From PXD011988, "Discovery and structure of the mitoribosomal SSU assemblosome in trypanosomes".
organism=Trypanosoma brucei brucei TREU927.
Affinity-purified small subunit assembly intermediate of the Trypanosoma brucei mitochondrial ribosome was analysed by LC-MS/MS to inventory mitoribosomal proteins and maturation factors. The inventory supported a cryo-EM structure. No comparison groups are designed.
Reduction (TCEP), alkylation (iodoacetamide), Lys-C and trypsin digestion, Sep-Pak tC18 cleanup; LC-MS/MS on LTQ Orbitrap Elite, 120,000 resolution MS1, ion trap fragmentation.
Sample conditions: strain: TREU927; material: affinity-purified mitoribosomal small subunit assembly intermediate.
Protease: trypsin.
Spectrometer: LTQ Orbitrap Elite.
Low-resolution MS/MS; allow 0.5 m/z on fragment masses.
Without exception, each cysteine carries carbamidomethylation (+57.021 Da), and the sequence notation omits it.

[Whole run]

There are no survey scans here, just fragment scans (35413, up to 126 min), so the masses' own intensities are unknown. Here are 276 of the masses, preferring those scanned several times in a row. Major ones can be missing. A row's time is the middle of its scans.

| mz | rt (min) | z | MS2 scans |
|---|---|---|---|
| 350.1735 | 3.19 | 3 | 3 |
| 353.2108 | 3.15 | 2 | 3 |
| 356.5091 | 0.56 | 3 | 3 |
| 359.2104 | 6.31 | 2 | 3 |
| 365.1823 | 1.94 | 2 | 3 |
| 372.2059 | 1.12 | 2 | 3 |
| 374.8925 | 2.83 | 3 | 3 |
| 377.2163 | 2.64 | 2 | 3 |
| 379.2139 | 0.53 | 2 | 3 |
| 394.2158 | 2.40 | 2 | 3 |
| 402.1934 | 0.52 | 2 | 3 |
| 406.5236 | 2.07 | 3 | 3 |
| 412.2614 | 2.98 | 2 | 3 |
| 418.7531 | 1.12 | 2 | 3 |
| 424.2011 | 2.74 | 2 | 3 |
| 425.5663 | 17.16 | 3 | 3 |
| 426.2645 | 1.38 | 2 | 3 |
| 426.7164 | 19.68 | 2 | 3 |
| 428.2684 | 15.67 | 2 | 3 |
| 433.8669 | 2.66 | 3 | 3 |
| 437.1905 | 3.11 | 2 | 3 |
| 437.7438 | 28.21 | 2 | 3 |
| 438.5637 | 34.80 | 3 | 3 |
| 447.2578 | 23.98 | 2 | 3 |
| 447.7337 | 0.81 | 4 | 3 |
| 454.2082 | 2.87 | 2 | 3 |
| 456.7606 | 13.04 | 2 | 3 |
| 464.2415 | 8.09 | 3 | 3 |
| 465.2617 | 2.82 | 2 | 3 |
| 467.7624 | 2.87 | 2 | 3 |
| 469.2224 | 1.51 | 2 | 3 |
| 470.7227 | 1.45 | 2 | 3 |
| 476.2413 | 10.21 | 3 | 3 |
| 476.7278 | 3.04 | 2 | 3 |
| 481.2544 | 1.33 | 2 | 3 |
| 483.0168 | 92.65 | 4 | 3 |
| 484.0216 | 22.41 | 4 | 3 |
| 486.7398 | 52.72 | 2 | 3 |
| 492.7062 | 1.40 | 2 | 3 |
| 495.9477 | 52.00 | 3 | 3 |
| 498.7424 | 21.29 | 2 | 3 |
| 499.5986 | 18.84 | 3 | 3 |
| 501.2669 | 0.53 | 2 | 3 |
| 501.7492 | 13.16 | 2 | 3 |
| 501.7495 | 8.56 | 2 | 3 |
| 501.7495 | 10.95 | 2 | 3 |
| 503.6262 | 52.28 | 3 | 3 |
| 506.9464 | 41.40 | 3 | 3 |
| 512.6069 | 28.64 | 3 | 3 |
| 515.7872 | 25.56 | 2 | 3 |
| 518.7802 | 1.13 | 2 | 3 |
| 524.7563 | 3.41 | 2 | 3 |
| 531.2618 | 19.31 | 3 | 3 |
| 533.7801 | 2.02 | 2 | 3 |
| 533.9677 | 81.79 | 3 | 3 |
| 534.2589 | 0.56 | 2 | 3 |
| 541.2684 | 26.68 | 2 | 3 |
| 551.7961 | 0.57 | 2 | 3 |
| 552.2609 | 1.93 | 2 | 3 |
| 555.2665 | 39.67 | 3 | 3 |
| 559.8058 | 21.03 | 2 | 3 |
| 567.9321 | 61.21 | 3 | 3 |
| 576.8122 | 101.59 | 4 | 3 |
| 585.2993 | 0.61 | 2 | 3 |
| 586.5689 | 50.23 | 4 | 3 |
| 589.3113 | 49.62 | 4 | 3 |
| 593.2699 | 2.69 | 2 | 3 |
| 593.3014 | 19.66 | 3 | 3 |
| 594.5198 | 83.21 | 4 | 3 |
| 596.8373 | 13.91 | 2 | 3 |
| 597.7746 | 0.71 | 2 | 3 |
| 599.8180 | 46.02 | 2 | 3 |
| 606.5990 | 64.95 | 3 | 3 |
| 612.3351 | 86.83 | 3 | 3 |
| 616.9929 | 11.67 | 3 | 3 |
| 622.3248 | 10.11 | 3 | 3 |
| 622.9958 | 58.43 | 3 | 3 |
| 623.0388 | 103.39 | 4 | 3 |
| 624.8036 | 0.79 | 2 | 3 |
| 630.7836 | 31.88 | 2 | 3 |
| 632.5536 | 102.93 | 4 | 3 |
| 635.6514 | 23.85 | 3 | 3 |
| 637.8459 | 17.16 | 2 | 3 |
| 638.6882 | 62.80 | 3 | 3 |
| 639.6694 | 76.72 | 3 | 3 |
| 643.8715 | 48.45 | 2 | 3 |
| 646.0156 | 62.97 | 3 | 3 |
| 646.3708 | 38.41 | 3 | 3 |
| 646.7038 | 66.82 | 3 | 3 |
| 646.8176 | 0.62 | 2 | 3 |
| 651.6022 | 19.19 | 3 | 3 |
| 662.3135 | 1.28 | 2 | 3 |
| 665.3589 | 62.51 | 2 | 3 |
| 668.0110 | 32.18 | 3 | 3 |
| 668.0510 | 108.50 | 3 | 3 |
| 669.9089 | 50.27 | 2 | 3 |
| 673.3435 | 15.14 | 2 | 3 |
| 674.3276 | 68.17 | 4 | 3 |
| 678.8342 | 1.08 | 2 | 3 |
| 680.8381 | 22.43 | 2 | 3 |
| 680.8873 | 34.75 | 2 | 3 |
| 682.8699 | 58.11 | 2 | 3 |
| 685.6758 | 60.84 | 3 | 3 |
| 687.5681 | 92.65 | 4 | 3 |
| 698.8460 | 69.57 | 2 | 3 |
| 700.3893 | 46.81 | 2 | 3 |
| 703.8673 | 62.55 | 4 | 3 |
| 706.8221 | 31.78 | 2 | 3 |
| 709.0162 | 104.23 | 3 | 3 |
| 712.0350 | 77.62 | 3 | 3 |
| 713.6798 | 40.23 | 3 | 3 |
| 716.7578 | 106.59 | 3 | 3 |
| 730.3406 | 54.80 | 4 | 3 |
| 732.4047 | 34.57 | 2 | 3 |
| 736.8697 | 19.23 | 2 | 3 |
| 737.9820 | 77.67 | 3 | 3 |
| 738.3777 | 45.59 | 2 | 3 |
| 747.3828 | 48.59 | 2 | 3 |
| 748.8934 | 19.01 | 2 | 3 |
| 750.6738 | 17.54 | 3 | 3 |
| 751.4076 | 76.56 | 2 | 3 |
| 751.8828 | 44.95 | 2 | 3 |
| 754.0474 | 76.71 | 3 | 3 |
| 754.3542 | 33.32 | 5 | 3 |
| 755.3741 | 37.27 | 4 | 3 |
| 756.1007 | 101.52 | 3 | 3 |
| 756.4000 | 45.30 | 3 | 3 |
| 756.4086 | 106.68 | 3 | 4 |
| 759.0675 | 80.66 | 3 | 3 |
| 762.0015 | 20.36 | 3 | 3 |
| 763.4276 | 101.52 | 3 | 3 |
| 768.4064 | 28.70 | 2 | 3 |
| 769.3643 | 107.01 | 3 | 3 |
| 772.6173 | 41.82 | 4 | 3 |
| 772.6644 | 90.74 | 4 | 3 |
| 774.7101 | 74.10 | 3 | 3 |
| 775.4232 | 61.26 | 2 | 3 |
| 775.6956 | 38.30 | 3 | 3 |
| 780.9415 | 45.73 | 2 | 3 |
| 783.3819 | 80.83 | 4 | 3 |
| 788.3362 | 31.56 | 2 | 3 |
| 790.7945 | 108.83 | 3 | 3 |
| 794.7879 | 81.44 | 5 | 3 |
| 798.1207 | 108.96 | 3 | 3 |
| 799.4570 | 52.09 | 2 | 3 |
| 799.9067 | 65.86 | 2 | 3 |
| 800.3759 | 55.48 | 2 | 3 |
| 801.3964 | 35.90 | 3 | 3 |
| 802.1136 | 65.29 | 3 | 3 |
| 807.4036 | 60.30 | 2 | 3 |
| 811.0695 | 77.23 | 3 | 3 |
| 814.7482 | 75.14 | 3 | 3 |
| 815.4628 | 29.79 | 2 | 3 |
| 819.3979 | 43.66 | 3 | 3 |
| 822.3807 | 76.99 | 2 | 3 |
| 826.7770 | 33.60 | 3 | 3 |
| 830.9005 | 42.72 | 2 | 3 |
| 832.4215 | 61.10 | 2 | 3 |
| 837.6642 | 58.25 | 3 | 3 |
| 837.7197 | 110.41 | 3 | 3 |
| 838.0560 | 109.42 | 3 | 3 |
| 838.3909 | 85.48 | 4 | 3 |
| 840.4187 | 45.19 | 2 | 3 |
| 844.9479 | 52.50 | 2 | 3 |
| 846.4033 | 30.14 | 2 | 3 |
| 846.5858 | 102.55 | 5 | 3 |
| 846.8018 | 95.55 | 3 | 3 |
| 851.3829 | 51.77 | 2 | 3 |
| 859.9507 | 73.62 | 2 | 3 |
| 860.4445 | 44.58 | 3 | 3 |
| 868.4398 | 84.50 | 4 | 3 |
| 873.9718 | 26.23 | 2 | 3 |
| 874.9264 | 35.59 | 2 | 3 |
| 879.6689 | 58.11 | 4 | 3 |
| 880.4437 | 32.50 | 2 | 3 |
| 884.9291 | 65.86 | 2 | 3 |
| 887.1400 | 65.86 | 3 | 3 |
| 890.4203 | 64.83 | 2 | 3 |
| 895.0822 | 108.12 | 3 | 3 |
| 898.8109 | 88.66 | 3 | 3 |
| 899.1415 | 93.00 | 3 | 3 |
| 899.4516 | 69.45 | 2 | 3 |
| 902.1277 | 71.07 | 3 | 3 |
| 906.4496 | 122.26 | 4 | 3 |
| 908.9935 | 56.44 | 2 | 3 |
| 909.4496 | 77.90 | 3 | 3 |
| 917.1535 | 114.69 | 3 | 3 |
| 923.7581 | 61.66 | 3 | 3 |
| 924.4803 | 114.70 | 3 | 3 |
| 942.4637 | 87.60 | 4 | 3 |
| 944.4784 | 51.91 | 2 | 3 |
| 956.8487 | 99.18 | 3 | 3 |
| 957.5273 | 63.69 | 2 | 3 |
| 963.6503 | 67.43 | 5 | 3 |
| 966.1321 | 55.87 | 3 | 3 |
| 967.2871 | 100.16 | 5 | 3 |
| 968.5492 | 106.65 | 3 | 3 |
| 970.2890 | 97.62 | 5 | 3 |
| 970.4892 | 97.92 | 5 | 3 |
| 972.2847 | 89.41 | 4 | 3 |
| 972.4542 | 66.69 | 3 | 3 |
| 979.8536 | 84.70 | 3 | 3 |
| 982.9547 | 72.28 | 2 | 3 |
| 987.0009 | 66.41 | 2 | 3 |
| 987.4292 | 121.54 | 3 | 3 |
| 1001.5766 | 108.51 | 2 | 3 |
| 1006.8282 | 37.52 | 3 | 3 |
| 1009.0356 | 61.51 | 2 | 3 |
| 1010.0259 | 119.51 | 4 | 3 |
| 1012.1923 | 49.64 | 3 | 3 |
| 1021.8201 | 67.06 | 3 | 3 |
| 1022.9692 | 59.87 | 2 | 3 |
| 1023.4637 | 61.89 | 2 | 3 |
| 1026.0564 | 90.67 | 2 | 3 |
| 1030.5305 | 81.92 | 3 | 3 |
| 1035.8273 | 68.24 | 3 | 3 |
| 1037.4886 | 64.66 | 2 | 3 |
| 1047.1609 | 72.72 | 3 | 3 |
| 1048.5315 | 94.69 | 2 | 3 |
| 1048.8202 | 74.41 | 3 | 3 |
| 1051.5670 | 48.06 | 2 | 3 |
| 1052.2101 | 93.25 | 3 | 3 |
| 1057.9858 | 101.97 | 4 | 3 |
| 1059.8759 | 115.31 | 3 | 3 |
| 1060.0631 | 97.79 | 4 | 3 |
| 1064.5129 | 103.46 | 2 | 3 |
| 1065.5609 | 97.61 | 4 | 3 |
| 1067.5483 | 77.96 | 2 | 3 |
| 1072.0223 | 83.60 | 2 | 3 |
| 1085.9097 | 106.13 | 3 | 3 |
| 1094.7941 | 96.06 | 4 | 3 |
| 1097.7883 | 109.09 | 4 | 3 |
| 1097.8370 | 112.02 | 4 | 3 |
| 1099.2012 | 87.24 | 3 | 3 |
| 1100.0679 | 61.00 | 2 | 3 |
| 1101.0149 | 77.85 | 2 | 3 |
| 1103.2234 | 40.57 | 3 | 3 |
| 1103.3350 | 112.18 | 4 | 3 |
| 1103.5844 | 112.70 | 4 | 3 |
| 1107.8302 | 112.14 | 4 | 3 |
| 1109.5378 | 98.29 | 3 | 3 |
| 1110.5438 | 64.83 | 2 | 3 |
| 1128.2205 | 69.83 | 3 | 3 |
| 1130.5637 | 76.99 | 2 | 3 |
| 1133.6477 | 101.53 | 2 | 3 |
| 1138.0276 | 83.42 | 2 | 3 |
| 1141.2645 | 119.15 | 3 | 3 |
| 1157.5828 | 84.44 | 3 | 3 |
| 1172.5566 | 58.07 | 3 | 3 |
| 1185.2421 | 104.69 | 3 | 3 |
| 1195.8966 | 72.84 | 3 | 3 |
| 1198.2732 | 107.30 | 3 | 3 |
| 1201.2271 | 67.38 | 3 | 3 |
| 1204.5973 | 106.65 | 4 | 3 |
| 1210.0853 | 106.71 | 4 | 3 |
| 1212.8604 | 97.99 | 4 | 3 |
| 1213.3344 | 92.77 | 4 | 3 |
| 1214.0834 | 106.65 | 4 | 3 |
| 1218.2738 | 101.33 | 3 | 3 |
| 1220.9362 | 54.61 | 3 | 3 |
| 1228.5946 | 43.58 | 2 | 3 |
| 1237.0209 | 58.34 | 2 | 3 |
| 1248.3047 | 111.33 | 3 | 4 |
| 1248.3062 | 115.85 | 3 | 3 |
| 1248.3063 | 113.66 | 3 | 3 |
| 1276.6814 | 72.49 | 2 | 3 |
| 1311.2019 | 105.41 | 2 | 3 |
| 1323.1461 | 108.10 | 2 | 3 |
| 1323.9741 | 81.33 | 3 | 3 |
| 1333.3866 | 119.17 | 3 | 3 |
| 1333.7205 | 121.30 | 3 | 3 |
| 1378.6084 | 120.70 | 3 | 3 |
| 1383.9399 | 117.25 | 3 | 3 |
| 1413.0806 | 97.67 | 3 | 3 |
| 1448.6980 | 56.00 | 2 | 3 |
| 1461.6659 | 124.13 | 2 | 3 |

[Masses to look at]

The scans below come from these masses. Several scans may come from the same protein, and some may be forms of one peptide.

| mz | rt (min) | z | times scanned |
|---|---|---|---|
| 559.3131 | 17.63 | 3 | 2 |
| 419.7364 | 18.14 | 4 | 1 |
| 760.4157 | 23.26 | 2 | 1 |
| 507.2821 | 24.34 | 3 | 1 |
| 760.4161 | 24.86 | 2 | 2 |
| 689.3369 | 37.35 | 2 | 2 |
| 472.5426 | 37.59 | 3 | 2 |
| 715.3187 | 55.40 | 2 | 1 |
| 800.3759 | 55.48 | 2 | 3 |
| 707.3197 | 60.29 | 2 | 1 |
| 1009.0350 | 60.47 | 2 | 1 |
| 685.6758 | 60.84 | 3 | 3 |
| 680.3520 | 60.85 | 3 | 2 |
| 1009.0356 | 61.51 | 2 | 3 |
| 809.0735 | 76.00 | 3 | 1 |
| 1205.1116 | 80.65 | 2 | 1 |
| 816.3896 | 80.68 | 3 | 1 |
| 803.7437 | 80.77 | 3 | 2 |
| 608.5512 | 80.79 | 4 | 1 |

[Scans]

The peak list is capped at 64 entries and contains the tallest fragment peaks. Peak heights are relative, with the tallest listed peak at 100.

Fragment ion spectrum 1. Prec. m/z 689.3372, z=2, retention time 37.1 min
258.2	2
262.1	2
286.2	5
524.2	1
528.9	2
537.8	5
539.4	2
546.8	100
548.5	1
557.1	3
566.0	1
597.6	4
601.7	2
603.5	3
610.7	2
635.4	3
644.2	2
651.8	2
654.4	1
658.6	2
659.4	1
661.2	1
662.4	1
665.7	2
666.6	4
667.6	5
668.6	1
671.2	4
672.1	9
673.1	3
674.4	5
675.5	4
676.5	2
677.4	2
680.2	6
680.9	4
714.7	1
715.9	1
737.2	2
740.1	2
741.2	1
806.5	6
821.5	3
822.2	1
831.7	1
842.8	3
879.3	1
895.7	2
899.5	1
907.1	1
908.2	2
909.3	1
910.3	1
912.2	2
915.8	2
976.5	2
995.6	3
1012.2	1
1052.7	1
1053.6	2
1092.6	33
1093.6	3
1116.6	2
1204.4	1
Assignments:
mz,ion
635.4,y5
821.5,y7 +SV
995.6,y9 +SS
1092.6,y10 +P
546.8,y10++
603.5,y11++ +I
286.2,b3 +DGI
557.1,b6 +PSS
644.2,b7 +S
1116.6,b11
539.4,b6-H2O
1093.6,y10 13C
Possible peptides:
1. DGIPSSSVEMLSR, very high

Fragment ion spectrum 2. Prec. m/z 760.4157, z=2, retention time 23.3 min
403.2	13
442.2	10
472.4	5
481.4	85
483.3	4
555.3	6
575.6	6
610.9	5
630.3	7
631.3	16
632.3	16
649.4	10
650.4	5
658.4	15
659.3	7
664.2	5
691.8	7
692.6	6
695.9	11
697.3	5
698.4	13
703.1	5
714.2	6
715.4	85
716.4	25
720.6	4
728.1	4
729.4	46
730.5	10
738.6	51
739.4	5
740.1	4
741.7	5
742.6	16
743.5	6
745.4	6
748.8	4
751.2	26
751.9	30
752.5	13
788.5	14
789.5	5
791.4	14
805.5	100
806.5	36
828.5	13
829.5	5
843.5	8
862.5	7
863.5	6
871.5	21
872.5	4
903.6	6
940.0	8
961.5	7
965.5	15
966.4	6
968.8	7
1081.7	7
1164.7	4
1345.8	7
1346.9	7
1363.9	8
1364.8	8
Assignments:
mz,ion
649.4,y5
805.5,y7 +GV
403.2,y7++
1363.9,y13
472.4,b4
715.4,b7 +GAN[Deamidated]
871.5,b9 +GV
1081.7,b11 +PI
631.3,y5-H2O
788.5,y7-NH3
697.3,b7-H2O
698.4,b7-NH3
1164.7,b12-H2O
843.5,a9
751.2,precursor-H2O++
650.4,y5 13C
716.4,b7 13C
789.5,y7-NH3 13C
806.5,y7 13C
872.5,b9 13C
1364.8,y13 13C
Possible peptides:
1. RTTLGAN[Deamidated]GVPITYR, very high

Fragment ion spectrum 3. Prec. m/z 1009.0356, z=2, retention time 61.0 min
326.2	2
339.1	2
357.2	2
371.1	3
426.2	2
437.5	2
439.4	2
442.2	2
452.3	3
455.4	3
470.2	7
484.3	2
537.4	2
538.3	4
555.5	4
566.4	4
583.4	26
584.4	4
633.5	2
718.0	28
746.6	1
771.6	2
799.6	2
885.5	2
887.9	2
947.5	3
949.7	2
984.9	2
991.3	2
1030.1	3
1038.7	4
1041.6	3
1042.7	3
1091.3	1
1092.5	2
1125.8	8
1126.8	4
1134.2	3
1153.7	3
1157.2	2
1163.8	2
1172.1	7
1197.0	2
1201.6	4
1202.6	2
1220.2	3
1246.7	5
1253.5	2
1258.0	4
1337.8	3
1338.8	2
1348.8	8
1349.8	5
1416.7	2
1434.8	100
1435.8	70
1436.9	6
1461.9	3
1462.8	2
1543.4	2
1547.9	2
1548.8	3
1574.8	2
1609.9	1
Assignments:
mz,ion
771.6,y6
1125.8,y10
1337.8,y12 +PD
1434.8,y13 +P
718.0,y13++
1547.9,y14 +L
371.1,b3 +IEQ
470.2,b4 +V
583.4,b5 +L
1246.7,b12
452.3,b4-H2O
566.4,b5-NH3
555.5,a5
584.4,b5 13C
1126.8,y10 13C
1338.8,y12 13C
1435.8,y13 13C
1548.8,y14 13C
Possible peptides:
1. IEQVLPPDPSAVTFFQTK, high

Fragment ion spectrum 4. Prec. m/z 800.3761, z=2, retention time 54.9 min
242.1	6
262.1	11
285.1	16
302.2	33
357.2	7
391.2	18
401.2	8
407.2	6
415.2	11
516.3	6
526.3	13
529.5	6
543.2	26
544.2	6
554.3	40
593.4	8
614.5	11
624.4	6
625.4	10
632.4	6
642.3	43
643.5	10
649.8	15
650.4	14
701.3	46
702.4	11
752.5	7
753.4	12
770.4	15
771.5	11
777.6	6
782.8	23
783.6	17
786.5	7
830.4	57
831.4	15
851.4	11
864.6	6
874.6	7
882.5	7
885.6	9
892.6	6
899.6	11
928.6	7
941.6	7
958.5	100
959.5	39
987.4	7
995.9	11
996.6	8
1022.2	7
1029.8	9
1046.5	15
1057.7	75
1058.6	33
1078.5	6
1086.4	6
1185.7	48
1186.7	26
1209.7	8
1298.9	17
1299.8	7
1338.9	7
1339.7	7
Assignments:
mz,ion
262.1,y2 +SR
391.2,y3 +E
554.3,y4 +Y
701.3,y5 +F
830.4,y6 +E
958.5,y7 +Q
1057.7,y8 +V
529.5,y8++
1185.7,y9 +Q
593.4,y9++
1298.9,y10 +I
649.8,y10++
302.2,b2 +WD
415.2,b3 +I
543.2,b4 +Q
642.3,b5 +V
770.4,b6 +Q
899.6,b7 +E
1046.5,b8 +F
1209.7,b9 +Y
1338.9,b10 +E
941.6,y7-NH3
526.3,b4-NH3
624.4,b5-H2O
625.4,b5-NH3
752.5,b6-H2O
753.4,b6-NH3
882.5,b7-NH3
614.5,a5
544.2,b4 13C
702.4,y5 13C
831.4,y6 13C
959.5,y7 13C
1058.6,y8 13C
1186.7,y9 13C
1299.8,y10 13C
1339.7,b10 13C
Possible peptides:
1. WDIQVQEFYESR, very high

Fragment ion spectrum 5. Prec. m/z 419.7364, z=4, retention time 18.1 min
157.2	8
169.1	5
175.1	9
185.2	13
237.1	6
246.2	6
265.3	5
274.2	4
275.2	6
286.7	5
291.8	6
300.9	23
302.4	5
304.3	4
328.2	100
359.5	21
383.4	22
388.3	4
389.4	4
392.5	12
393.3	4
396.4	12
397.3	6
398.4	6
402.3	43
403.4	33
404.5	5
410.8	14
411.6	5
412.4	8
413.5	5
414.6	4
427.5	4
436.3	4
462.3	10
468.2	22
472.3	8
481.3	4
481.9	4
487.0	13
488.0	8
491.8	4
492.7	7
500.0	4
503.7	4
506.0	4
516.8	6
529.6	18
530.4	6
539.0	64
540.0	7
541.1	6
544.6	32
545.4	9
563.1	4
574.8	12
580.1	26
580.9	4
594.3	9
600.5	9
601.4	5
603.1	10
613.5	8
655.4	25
Assignments:
mz,ion
175.1,y1 +R
539.0,y9++
574.8,y10++ +A
603.1,y11++ +G
402.3,y11+++
359.5,b3 +RTT
472.3,b4 +L
529.6,b5 +G
600.5,b6 +A
300.9,b6++
157.2,y1-H2O
530.4,b5 13C
601.4,b6 13C
Possible peptides:
1. RTTLGAN[Deamidated]GVPITYRR, high

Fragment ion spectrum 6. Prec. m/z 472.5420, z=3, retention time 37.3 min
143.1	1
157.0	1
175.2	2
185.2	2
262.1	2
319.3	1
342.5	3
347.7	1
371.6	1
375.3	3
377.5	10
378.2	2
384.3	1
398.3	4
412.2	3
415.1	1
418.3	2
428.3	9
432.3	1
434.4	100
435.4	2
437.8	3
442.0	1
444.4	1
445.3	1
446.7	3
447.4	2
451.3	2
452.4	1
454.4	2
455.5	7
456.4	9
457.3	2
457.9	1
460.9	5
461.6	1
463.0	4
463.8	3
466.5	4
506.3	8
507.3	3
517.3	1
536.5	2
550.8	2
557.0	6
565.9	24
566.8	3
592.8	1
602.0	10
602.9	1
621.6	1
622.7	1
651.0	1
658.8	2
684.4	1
Assignments:
mz,ion
375.3,y3 +LSR
506.3,y4 +M
565.9,y10++
507.3,y4 13C
Possible peptides:
1. DGIPSSSVEMLSR with a calcium ion in place of two protons (+37.947 Da) (unlocalised), high

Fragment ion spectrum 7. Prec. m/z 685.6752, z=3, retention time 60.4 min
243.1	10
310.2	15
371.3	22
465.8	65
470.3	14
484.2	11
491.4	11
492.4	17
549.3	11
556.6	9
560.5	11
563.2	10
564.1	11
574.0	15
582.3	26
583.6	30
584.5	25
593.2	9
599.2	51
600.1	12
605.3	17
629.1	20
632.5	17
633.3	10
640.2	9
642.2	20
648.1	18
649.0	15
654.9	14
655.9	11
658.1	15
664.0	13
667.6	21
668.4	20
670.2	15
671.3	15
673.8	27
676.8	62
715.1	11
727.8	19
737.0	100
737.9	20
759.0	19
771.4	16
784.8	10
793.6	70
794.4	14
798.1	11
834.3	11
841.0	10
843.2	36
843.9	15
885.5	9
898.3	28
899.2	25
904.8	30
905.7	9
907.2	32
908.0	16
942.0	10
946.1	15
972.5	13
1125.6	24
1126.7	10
Against scan 3, the neutral mass is about 37.95 Da heavier. Recurring here: scan 3's b3, b4, y6 and y10. Moved by the same mass, divided by the ion's charge: scan 3's y13++ to 737.0.
Assignments:
mz,ion
771.4,y6
1125.6,y10
563.2,y10++
640.2,y11++ +D[Cation:Ca]
737.0,y13++ +PP
793.6,y14++ +L
843.2,y15++ +V
907.2,y16++ +Q
243.1,b2 +IE
371.3,b3 +Q
470.3,b4 +V
465.8,b8++
593.2,b11++ +PSA
904.8,b16++
1126.7,y10 13C
Possible peptides:
1. IEQVLPPDPSAVTFFQTK + a calcium ion in place of two protons (+37.947 Da) (site open), high

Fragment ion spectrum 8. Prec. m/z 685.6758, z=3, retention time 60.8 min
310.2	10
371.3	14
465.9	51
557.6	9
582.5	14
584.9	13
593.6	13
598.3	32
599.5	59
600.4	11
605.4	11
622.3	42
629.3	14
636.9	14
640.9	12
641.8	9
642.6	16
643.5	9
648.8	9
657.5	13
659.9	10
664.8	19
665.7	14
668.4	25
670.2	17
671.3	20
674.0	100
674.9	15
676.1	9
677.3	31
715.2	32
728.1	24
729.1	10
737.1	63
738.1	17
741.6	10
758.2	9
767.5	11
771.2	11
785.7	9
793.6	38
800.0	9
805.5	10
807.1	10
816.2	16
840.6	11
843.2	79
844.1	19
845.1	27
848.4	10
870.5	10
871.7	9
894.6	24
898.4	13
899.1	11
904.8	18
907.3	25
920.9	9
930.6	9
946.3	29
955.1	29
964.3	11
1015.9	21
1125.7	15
Assignments:
mz,ion
670.2,y5
771.2,y6 +T
870.5,y7 +V
1125.7,y10 +PSA
737.1,y13++ +PPD[Cation:Ca]
793.6,y14++ +L
843.2,y15++ +V
907.3,y16++ +Q
371.3,b3 +IEQ
930.6,b8
465.9,b8++
840.6,b15++
904.8,b16++ +Q
955.1,b17++ +T
Possible peptides:
1. IEQVLPPDPSAVTFFQTK, carrying a calcium ion in place of two protons (+37.947 Da) at an undetermined site, low

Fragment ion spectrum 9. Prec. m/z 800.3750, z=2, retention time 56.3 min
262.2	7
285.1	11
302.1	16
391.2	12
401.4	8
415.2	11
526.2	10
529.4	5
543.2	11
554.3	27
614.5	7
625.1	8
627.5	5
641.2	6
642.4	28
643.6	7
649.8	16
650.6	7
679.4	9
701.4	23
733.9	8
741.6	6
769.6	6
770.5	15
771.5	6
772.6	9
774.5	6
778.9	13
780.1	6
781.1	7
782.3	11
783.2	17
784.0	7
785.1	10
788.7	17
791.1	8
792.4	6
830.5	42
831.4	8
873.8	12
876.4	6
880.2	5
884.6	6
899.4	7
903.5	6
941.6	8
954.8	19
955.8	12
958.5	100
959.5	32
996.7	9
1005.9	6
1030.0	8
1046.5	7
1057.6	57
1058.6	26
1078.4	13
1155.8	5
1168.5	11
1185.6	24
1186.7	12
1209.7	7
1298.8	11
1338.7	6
The same precursor as scan 4. Shared peaks include scan 4's y5, y6, y7, y8, y8++, y9, y10 and y10++.
Assignments:
mz,ion
262.2,y2 +SR
391.2,y3 +E
554.3,y4 +Y
701.4,y5 +F
830.5,y6 +E
958.5,y7 +Q
1057.6,y8 +V
529.4,y8++
1185.6,y9 +Q
1298.8,y10 +I
649.8,y10++
302.1,b2 +WD
415.2,b3 +I
642.4,b5 +QV
770.5,b6 +Q
899.4,b7 +E
1046.5,b8 +F
1209.7,b9 +Y
1338.7,b10 +E
941.6,y7-NH3
285.1,b2-NH3
526.2,b4-NH3
614.5,a5
643.6,b5 13C
771.5,b6 13C
831.4,y6 13C
959.5,y7 13C
1058.6,y8 13C
1186.7,y9 13C
Possible peptides:
1. WDIQVQEFYESR, very high

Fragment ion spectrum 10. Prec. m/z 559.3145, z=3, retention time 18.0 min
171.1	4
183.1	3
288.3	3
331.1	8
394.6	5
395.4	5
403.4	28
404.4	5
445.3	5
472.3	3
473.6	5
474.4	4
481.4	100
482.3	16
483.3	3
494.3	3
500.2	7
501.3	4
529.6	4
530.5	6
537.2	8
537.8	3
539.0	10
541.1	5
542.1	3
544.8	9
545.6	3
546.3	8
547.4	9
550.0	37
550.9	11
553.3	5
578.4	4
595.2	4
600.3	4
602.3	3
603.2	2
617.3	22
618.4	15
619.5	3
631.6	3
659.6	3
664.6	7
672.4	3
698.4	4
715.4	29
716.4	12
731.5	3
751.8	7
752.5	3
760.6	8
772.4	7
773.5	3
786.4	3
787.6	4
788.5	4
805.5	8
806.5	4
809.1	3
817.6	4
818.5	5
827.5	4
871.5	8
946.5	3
Same neutral mass as scan 5, in a different charge state and at about the same time. The peaks in common include scan 5's b4, b6 and y9++.
Assignments:
mz,ion
494.3,y3 +YRR
805.5,y6 +PIT
403.4,y6++
481.4,y8++ +GV
539.0,y9++ +N[Deamidated]
760.6,y14++
472.3,b4
600.3,b6 +GA
715.4,b7 +N[Deamidated]
772.4,b8 +G
871.5,b9 +V
578.4,y4-NH3
788.5,y6-NH3
716.4,b7 13C
773.5,b8 13C
806.5,y6 13C
Possible peptides:
1. RTTLGAN[Deamidated]GVPITYRR, very high

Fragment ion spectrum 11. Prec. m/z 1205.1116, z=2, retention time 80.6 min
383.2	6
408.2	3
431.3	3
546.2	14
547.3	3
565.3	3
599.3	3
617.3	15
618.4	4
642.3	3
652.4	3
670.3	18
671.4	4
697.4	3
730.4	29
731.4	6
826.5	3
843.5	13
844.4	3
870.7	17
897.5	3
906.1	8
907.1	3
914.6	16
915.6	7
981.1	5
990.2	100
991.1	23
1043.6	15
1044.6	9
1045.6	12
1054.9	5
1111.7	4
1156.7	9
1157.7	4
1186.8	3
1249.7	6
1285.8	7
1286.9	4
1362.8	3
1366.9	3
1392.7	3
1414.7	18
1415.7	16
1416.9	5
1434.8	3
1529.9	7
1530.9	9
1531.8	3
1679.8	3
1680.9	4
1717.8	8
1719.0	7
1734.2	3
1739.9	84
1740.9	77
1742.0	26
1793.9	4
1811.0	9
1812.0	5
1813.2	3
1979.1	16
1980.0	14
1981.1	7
Assignments:
mz,ion
383.2,y3 +HAR
546.2,y4 +Y
617.3,y5 +A
730.4,y6 +L
843.5,y7 +I
914.6,y8 +A
1043.6,y9 +E
1156.7,y10 +I
1285.8,y11 +E
1414.7,y12 +E
1529.9,y13 +D
1739.9,y15 +PL
870.7,y15++
1811.0,y16 +A
906.1,y16++
1979.1,y18 +PA
990.2,y18++
431.3,b4
670.3,b7 +PAA
1679.8,b16
826.5,y7-NH3
897.5,y8-NH3
1793.9,y16-NH3
981.1,y18-H2O++
1045.6,y19-H2O++
652.4,b7-H2O
642.3,a7
547.3,y4 13C
618.4,y5 13C
671.4,b7 13C
731.4,y6 13C
844.4,y7 13C
915.6,y8 13C
1044.6,y9 13C
1157.7,y10 13C
1286.9,y11 13C
1415.7,y12 13C
1530.9,y13 13C
1680.9,b16 13C
1740.9,y15 13C
1812.0,y16 13C
1980.0,y18 13C
Possible peptides:
1. GMLEPAAPLDEEIEAILAYHAR, very high

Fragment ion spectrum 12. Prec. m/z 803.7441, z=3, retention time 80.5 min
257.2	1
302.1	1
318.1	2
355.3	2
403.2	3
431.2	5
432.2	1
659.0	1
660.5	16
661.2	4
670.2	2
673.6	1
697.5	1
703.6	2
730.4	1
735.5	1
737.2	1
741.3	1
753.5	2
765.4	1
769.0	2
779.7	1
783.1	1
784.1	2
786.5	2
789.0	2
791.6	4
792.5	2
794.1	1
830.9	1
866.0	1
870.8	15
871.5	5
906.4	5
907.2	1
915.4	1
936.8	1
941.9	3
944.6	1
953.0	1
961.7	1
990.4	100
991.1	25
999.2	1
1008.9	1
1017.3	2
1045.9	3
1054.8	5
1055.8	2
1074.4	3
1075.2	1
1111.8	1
The same neutral mass as scan 11, at another charge and at about the same time. Recurring here: scan 11's b4, b7, y15++, y16++ and y18++.
Assignments:
mz,ion
870.8,y15++
906.4,y16++ +A
941.9,y17++ +A
990.4,y18++ +P
660.5,y18+++
1054.8,y19++ +E
703.6,y19+++
431.2,b4
670.2,b7 +PAA
784.1,b15++
403.2,a4
432.2,b4 13C
Possible peptides:
1. GMLEPAAPLDEEIEAILAYHAR, high

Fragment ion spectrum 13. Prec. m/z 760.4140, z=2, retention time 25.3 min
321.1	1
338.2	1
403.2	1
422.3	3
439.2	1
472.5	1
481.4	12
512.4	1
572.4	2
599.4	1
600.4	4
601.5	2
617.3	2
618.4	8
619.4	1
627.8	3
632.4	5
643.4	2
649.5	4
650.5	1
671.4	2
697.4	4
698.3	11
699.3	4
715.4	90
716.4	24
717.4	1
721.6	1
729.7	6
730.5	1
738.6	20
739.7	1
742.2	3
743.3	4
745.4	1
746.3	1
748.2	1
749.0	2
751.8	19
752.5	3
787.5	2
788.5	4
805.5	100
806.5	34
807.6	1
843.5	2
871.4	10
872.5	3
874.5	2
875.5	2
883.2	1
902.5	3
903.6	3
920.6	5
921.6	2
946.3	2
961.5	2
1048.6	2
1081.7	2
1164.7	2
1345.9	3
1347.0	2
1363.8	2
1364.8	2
The same precursor as scan 2, but 2 min later. Shared peaks include that scan's b7, b9, y5, y7 and y13.
Assignments:
mz,ion
649.5,y5
805.5,y7 +GV
920.6,y8 +N[Deamidated]
1363.8,y13
600.4,b6
715.4,b7 +N[Deamidated]
871.4,b9 +GV
422.3,y3-NH3
788.5,y7-NH3
902.5,y8-H2O
697.4,b7-H2O
698.3,b7-NH3
843.5,a9
751.8,precursor-H2O++
601.5,b6 13C
650.5,y5 13C
699.3,b7-NH3 13C
716.4,b7 13C
806.5,y7 13C
872.5,b9 13C
921.6,y8 13C
1364.8,y13 13C
Possible peptides:
1. RTTLGAN[Deamidated]GVPITYR, very high

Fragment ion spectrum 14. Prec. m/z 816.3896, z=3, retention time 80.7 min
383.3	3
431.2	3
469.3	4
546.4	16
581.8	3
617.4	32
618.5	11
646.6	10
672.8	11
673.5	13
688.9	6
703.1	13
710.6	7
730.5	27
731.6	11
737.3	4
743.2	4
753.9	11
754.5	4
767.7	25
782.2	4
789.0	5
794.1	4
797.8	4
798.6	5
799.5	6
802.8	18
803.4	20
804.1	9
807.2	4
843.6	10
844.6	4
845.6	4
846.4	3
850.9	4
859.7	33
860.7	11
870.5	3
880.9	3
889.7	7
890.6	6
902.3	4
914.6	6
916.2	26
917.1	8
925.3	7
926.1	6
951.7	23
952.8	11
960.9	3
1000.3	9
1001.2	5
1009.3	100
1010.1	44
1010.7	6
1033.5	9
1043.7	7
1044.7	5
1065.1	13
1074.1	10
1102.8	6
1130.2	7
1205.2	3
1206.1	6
Relative to scan 12, the neutral mass is about 37.94 Da heavier. The peaks in common include scan 12's b4. Moved by the same mass, divided by the ion's charge: scan 12's b15++ to 802.8, y15++ to 889.7, y18++ to 1009.3.
Assignments:
mz,ion
383.3,y3 +HAR
546.4,y4 +Y
617.4,y5 +A
730.5,y6 +L
843.6,y7 +I
914.6,y8 +A
1043.7,y9 +E
889.7,y15++
1009.3,y18++ +PAA
1130.2,y20++ +LE
753.9,y20+++
431.2,b4
1033.5,b10
646.6,b12++ +EE
703.1,b13++ +I
767.7,b14++ +E
802.8,b15++ +A
859.7,b16++ +I
1000.3,y18-H2O++
916.2,b17++ or y16-H2O++
951.7,b18++ or y17-H2O++
618.5,y5 13C
731.6,y6 13C
844.6,y7 13C
1044.7,y9 13C
Possible peptides:
1. GMLEPAAPLDEEIEAILAYHAR plus a calcium ion in place of two protons (+37.947 Da), site not determined, high

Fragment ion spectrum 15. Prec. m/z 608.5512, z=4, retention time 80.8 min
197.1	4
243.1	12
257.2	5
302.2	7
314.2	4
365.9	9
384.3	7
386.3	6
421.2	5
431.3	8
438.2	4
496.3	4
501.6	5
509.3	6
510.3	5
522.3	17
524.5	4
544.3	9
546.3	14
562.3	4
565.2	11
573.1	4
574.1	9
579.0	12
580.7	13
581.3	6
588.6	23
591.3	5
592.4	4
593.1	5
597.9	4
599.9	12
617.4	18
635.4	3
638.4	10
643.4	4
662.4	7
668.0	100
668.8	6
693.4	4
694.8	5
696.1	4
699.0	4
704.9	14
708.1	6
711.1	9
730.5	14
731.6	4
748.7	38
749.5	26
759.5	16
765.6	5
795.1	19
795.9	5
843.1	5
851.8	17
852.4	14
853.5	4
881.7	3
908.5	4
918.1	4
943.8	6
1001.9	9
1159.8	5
Against scan 12, the neutral mass is about 21.97 Da heavier. The peaks in common include scan 12's b4. Shifted by that mass, divided by the ion's charge: that scan's b15++ to 795.1, y15++ to 881.7, y18+++ to 668.0, y19+++ to 711.1.
Assignments:
mz,ion
546.3,y4
617.4,y5 +A
730.5,y6 +L
365.9,y6++
522.3,y9++ +EAI
579.0,y10++ +I
643.4,y11++ +E
708.1,y12++ +E
881.7,y15++ +PLD[Cation:Na]
668.0,y18+++ +PAA
711.1,y19+++ +E
748.7,y20+++ +L
302.2,b3 +GML
431.3,b4 +E
574.1,b11++
638.4,b12++ +E
759.5,b14++ +IE
795.1,b15++ +A
851.8,b16++ +I
581.3,b6-H2O
852.4,a9
731.6,y6 13C
Possible peptides:
1. GMLEPAAPLDEEIEAILAYHAR, carrying a sodium ion in place of a proton (+21.982 Da) at an undetermined site, high

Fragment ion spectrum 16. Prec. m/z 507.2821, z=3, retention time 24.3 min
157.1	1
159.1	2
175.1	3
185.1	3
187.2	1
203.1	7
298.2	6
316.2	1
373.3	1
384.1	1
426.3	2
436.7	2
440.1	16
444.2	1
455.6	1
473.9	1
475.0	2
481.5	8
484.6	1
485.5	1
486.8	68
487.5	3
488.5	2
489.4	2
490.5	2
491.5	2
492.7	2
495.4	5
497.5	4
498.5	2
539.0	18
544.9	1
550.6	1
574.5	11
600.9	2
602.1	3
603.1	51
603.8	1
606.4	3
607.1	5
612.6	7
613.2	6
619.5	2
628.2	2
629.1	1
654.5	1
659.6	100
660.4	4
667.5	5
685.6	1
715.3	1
Relative to scan 5, this peptide measures about 156.09 Da lighter. Recurring here: scan 5's y9++, y10++ and y11++. Shifted by that mass: that scan's b3 to 203.1 (b2 here).
Assignments:
mz,ion
481.5,y8++
539.0,y9++ +N[Deamidated]
574.5,y10++ +A
603.1,y11++ +G
659.6,y12++ +L
440.1,y12+++
203.1,b2 +TT
185.1,b2-H2O
426.3,b5-H2O
Possible peptides:
1. TTLGAN[Deamidated]GVPITYRR, high

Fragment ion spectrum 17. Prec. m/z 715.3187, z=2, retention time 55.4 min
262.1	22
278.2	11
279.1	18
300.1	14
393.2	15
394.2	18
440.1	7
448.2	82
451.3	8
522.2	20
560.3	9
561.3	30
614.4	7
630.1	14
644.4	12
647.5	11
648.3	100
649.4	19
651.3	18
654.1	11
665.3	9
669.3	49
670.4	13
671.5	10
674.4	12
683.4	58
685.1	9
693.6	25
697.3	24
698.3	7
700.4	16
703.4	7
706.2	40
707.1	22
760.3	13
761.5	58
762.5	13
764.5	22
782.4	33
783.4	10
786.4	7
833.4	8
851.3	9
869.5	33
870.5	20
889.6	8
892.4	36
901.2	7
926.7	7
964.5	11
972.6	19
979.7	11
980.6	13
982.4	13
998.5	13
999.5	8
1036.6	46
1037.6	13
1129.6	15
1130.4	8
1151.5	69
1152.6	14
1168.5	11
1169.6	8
Assignments:
mz,ion
262.1,y2 +SR
448.2,y3 +W
561.3,y4 +L
648.3,y5 +S
761.5,y6 +L
892.4,y7 +M
979.7,y8 +S
1036.6,y9 +G
1151.5,y10 +D
279.1,b2 +MM[Oxidation]
394.2,b3 +D
451.3,b4 +G
669.3,b6 +SM
782.4,b7 +L
869.5,b8 +S
982.4,b9 +L
1168.5,b10 +W
851.3,b8-H2O
964.5,b9-H2O
706.2,precursor-H2O++
649.4,y5 13C
670.4,b6 13C
762.5,y6 13C
783.4,b7 13C
870.5,b8 13C
1037.6,y9 13C
1152.6,y10 13C
1169.6,b10 13C
Possible peptides:
1. MM[Oxidation]DGSMLSLWSR, low
2. M[Oxidation]MDGSMLSLWSR, very low
The doubt is over which residue is modified.

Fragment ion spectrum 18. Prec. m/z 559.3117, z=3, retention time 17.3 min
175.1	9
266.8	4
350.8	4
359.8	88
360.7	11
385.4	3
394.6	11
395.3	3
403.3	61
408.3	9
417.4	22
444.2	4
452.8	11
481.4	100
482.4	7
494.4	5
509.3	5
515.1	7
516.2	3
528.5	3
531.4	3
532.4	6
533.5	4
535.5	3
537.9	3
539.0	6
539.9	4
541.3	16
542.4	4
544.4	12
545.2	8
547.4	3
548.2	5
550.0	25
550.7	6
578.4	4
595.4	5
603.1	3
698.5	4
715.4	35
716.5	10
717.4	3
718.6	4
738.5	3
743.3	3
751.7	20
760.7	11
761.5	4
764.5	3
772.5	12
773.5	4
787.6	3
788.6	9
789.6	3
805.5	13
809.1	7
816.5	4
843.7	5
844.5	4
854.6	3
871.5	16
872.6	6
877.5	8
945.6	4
Same precursor as scan 10. Recurring here: that scan's b8, b9, y3, y6, y6++, y8++, y9++ and y14++.
Assignments:
mz,ion
175.1,y1 +R
494.4,y3 +YR
595.4,y4 +T
805.5,y6 +PI
403.3,y6++
452.8,y7++ +V
481.4,y8++ +G
539.0,y9++ +N[Deamidated]
359.8,y9+++
760.7,y14++
715.4,b7
772.5,b8 +G
871.5,b9 +V
541.3,b11++ +PI
578.4,y4-NH3
788.6,y6-NH3
751.7,b14++ or y14-H2O++
716.5,b7 13C
773.5,b8 13C
789.6,y6-NH3 13C
872.6,b9 13C
Possible peptides:
1. RTTLGAN[Deamidated]GVPITYRR, very high

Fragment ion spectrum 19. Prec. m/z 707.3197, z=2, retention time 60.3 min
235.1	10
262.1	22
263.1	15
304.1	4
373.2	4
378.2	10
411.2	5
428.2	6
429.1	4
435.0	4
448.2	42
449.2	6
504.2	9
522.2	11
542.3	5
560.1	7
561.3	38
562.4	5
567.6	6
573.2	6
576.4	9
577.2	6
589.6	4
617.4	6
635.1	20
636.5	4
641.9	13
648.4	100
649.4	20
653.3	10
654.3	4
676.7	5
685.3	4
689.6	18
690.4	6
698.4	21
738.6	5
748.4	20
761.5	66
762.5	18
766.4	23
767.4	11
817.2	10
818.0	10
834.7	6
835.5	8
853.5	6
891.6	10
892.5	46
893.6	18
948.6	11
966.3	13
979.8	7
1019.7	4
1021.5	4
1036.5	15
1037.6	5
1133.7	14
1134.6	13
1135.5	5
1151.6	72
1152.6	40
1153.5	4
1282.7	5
Assignments:
mz,ion
262.1,y2 +SR
448.2,y3 +W
561.3,y4 +L
648.4,y5 +S
761.5,y6 +L
892.5,y7 +M
1036.5,y9 +GS
1151.6,y10 +D
576.4,y10++
1282.7,y11 +M
641.9,y11++
263.1,b2 +MM
378.2,b3 +D
522.2,b5 +GS
653.3,b6 +M
766.4,b7 +L
853.5,b8 +S
966.3,b9 +L
1133.7,y10-H2O
504.2,b5-H2O
748.4,b7-H2O
835.5,b8-H2O
235.1,a2
698.4,precursor-H2O++
449.2,y3 13C
562.4,y4 13C
649.4,y5 13C
654.3,b6 13C
762.5,y6 13C
767.4,b7 13C
893.6,y7 13C
1037.6,y9 13C
1152.6,y10 13C
Possible peptides:
1. MMDGSMLSLWSR, very high

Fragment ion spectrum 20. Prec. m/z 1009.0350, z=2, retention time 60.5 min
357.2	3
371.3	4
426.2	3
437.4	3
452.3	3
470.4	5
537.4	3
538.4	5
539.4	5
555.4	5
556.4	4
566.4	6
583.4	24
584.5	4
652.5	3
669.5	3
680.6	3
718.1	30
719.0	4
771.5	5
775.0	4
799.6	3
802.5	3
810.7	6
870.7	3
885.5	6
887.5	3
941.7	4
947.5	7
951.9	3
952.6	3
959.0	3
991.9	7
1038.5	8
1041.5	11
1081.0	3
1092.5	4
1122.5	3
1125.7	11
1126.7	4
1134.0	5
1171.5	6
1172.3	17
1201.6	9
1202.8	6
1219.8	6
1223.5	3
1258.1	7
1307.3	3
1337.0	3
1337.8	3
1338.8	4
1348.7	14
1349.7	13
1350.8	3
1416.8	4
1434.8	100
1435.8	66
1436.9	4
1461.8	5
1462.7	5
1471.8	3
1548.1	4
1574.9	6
The same precursor as scan 3. The peaks in common include that scan's b4, b5, y6, y10, y12, y13, y13++ and y14.
Assignments:
mz,ion
771.5,y6
870.7,y7 +V
941.7,y8 +A
1125.7,y10 +PS
1337.8,y12 +PD
669.5,y12++
1434.8,y13 +P
718.1,y13++
1548.1,y14 +L
952.6,y17++ +EQV
371.3,b3 +IEQ
470.4,b4 +V
583.4,b5 +L
680.6,b6 +P
1416.8,y13-H2O
452.3,b4-H2O
566.4,b5-NH3
555.4,a5
584.5,b5 13C
1126.7,y10 13C
1435.8,y13 13C
Possible peptides:
1. IEQVLPPDPSAVTFFQTK, very high

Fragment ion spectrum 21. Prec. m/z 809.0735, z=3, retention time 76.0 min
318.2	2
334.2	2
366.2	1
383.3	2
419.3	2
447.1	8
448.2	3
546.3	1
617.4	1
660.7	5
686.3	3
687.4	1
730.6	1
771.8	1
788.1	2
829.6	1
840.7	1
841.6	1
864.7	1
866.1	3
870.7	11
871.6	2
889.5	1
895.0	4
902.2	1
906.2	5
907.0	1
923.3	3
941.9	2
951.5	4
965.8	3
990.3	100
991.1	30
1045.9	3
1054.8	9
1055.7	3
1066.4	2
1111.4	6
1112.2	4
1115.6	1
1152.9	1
Against scan 12, this peptide measures about 15.99 Da heavier. Recurring here: that scan's y15++, y16++, y18++, y18+++ and y19++. Moved by the same mass: scan 12's b4 to 447.1, b7 to 686.3.
Assignments:
mz,ion
383.3,y3 +HAR
870.7,y15++
906.2,y16++ +A
990.3,y18++ +PA
660.7,y18+++
1054.8,y19++ +E
1111.4,y20++ +L
447.1,b4
686.3,b7 +PAA
448.2,b4 13C
687.4,b7 13C
Possible peptides:
1. GM[Oxidation]LEPAAPLDEEIEAILAYHAR, high

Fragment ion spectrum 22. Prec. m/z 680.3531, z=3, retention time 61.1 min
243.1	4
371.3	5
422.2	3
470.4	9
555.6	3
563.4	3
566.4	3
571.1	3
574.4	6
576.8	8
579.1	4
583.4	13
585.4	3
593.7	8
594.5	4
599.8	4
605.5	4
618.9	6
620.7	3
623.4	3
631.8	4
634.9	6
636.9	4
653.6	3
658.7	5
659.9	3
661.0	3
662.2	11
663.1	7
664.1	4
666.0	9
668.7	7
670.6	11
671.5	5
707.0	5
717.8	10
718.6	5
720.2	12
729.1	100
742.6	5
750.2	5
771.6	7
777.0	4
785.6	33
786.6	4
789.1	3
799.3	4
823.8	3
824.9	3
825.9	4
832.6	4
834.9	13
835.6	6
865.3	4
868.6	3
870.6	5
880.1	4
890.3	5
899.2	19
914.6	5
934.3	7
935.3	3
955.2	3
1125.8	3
Against scan 3, the neutral mass is about 21.98 Da heavier. The peaks in common include scan 3's b3, b4, b5, y6 and y10. Shifted by that mass, divided by the ion's charge: scan 3's y13++ to 729.1.
Assignments:
mz,ion
670.6,y5
771.6,y6 +T
870.6,y7 +V
1125.8,y10 +PSA
563.4,y10++
729.1,y13++ +PPD[Cation:Na]
785.6,y14++ +L
834.9,y15++ +V
899.2,y16++ +Q
371.3,b3 +IEQ
470.4,b4 +V
583.4,b5 +L
914.6,b8 +PPD[Cation:Na]
585.4,b11++ +PSA
832.6,b15++
720.2,y13-H2O++
671.5,y5 13C
Possible peptides:
1. IEQVLPPDPSAVTFFQTK and a sodium ion in place of a proton (+21.982 Da), position not fixed by the fragments, high

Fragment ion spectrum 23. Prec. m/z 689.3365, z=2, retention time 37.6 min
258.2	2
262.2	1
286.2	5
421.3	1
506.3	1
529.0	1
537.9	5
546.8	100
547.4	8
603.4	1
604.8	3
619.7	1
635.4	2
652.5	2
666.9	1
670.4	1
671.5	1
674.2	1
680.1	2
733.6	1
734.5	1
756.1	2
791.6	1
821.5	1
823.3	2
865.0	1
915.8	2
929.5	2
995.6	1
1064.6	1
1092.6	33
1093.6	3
Same precursor as scan 1. The peaks in common include scan 1's b3, y5, y10 and y10++.
Assignments:
mz,ion
262.2,y2 +SR
506.3,y4 +ML
635.4,y5 +E
1092.6,y10
546.8,y10++
286.2,b3 +DGI
537.9,y10-H2O++
1093.6,y10 13C
Possible peptides:
1. DGIPSSSVEMLSR, very high

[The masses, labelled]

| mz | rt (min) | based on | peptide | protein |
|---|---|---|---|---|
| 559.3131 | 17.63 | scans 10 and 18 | RTTLGAN[Deamidated]GVPITYRR | Uncharacterized protein (Q381T7) |
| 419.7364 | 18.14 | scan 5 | RTTLGAN[Deamidated]GVPITYRR | Uncharacterized protein (Q381T7) |
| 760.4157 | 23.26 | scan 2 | RTTLGAN[Deamidated]GVPITYR | Uncharacterized protein (Q381T7) |
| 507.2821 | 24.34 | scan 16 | TTLGAN[Deamidated]GVPITYRR | Uncharacterized protein (Q381T7) |
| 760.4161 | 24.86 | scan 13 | RTTLGAN[Deamidated]GVPITYR | Uncharacterized protein (Q381T7) |
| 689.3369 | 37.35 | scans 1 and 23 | DGIPSSSVEMLSR | Uncharacterized protein (Q381T7) |
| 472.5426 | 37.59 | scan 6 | DGIPSSSVEMLSR and a calcium ion in place of two protons (+37.947 Da), position not fixed by the fragments | Uncharacterized protein (Q381T7) |
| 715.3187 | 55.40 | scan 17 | MM[Oxidation]DGSMLSLWSR (site uncertain) | Uncharacterized protein (Q381T7) |
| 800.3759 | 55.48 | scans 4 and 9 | WDIQVQEFYESR | Uncharacterized protein (Q381T7) |
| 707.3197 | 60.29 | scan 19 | MMDGSMLSLWSR | Uncharacterized protein (Q381T7) |
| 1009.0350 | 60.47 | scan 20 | IEQVLPPDPSAVTFFQTK | Uncharacterized protein (Q381T7) |
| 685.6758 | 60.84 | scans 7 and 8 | IEQVLPPDPSAVTFFQTK with a calcium ion in place of two protons (+37.947 Da) (unlocalised) | Uncharacterized protein (Q381T7) |
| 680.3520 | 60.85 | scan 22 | IEQVLPPDPSAVTFFQTK + a sodium ion in place of a proton (+21.982 Da) (site open) | Uncharacterized protein (Q381T7) |
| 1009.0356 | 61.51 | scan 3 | IEQVLPPDPSAVTFFQTK | Uncharacterized protein (Q381T7) |
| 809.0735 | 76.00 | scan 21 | GM[Oxidation]LEPAAPLDEEIEAILAYHAR | Uncharacterized protein (Q381T7) |
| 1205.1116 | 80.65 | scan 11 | GMLEPAAPLDEEIEAILAYHAR | Uncharacterized protein (Q381T7) |
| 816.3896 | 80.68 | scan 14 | GMLEPAAPLDEEIEAILAYHAR with a calcium ion in place of two protons (+37.947 Da); the site is not settled | Uncharacterized protein (Q381T7) |
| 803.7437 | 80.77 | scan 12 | GMLEPAAPLDEEIEAILAYHAR | Uncharacterized protein (Q381T7) |
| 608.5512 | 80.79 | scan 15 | GMLEPAAPLDEEIEAILAYHAR with a sodium ion in place of a proton (+21.982 Da) (unlocalised) | Uncharacterized protein (Q381T7) |

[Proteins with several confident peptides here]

- Scans 1, 2, 3, 4, 5, 6, 7, 9, 10, 11, 12, 13, 14, 15, 16, 17, 18, 19, 20, 21, 22 and 23: 8 peptides of Uncharacterized protein (Tb11.01.6620, Q381T7). These scans cover residues 383-447 and 481-507 of its 507 residues. Scan 8 may belong here too.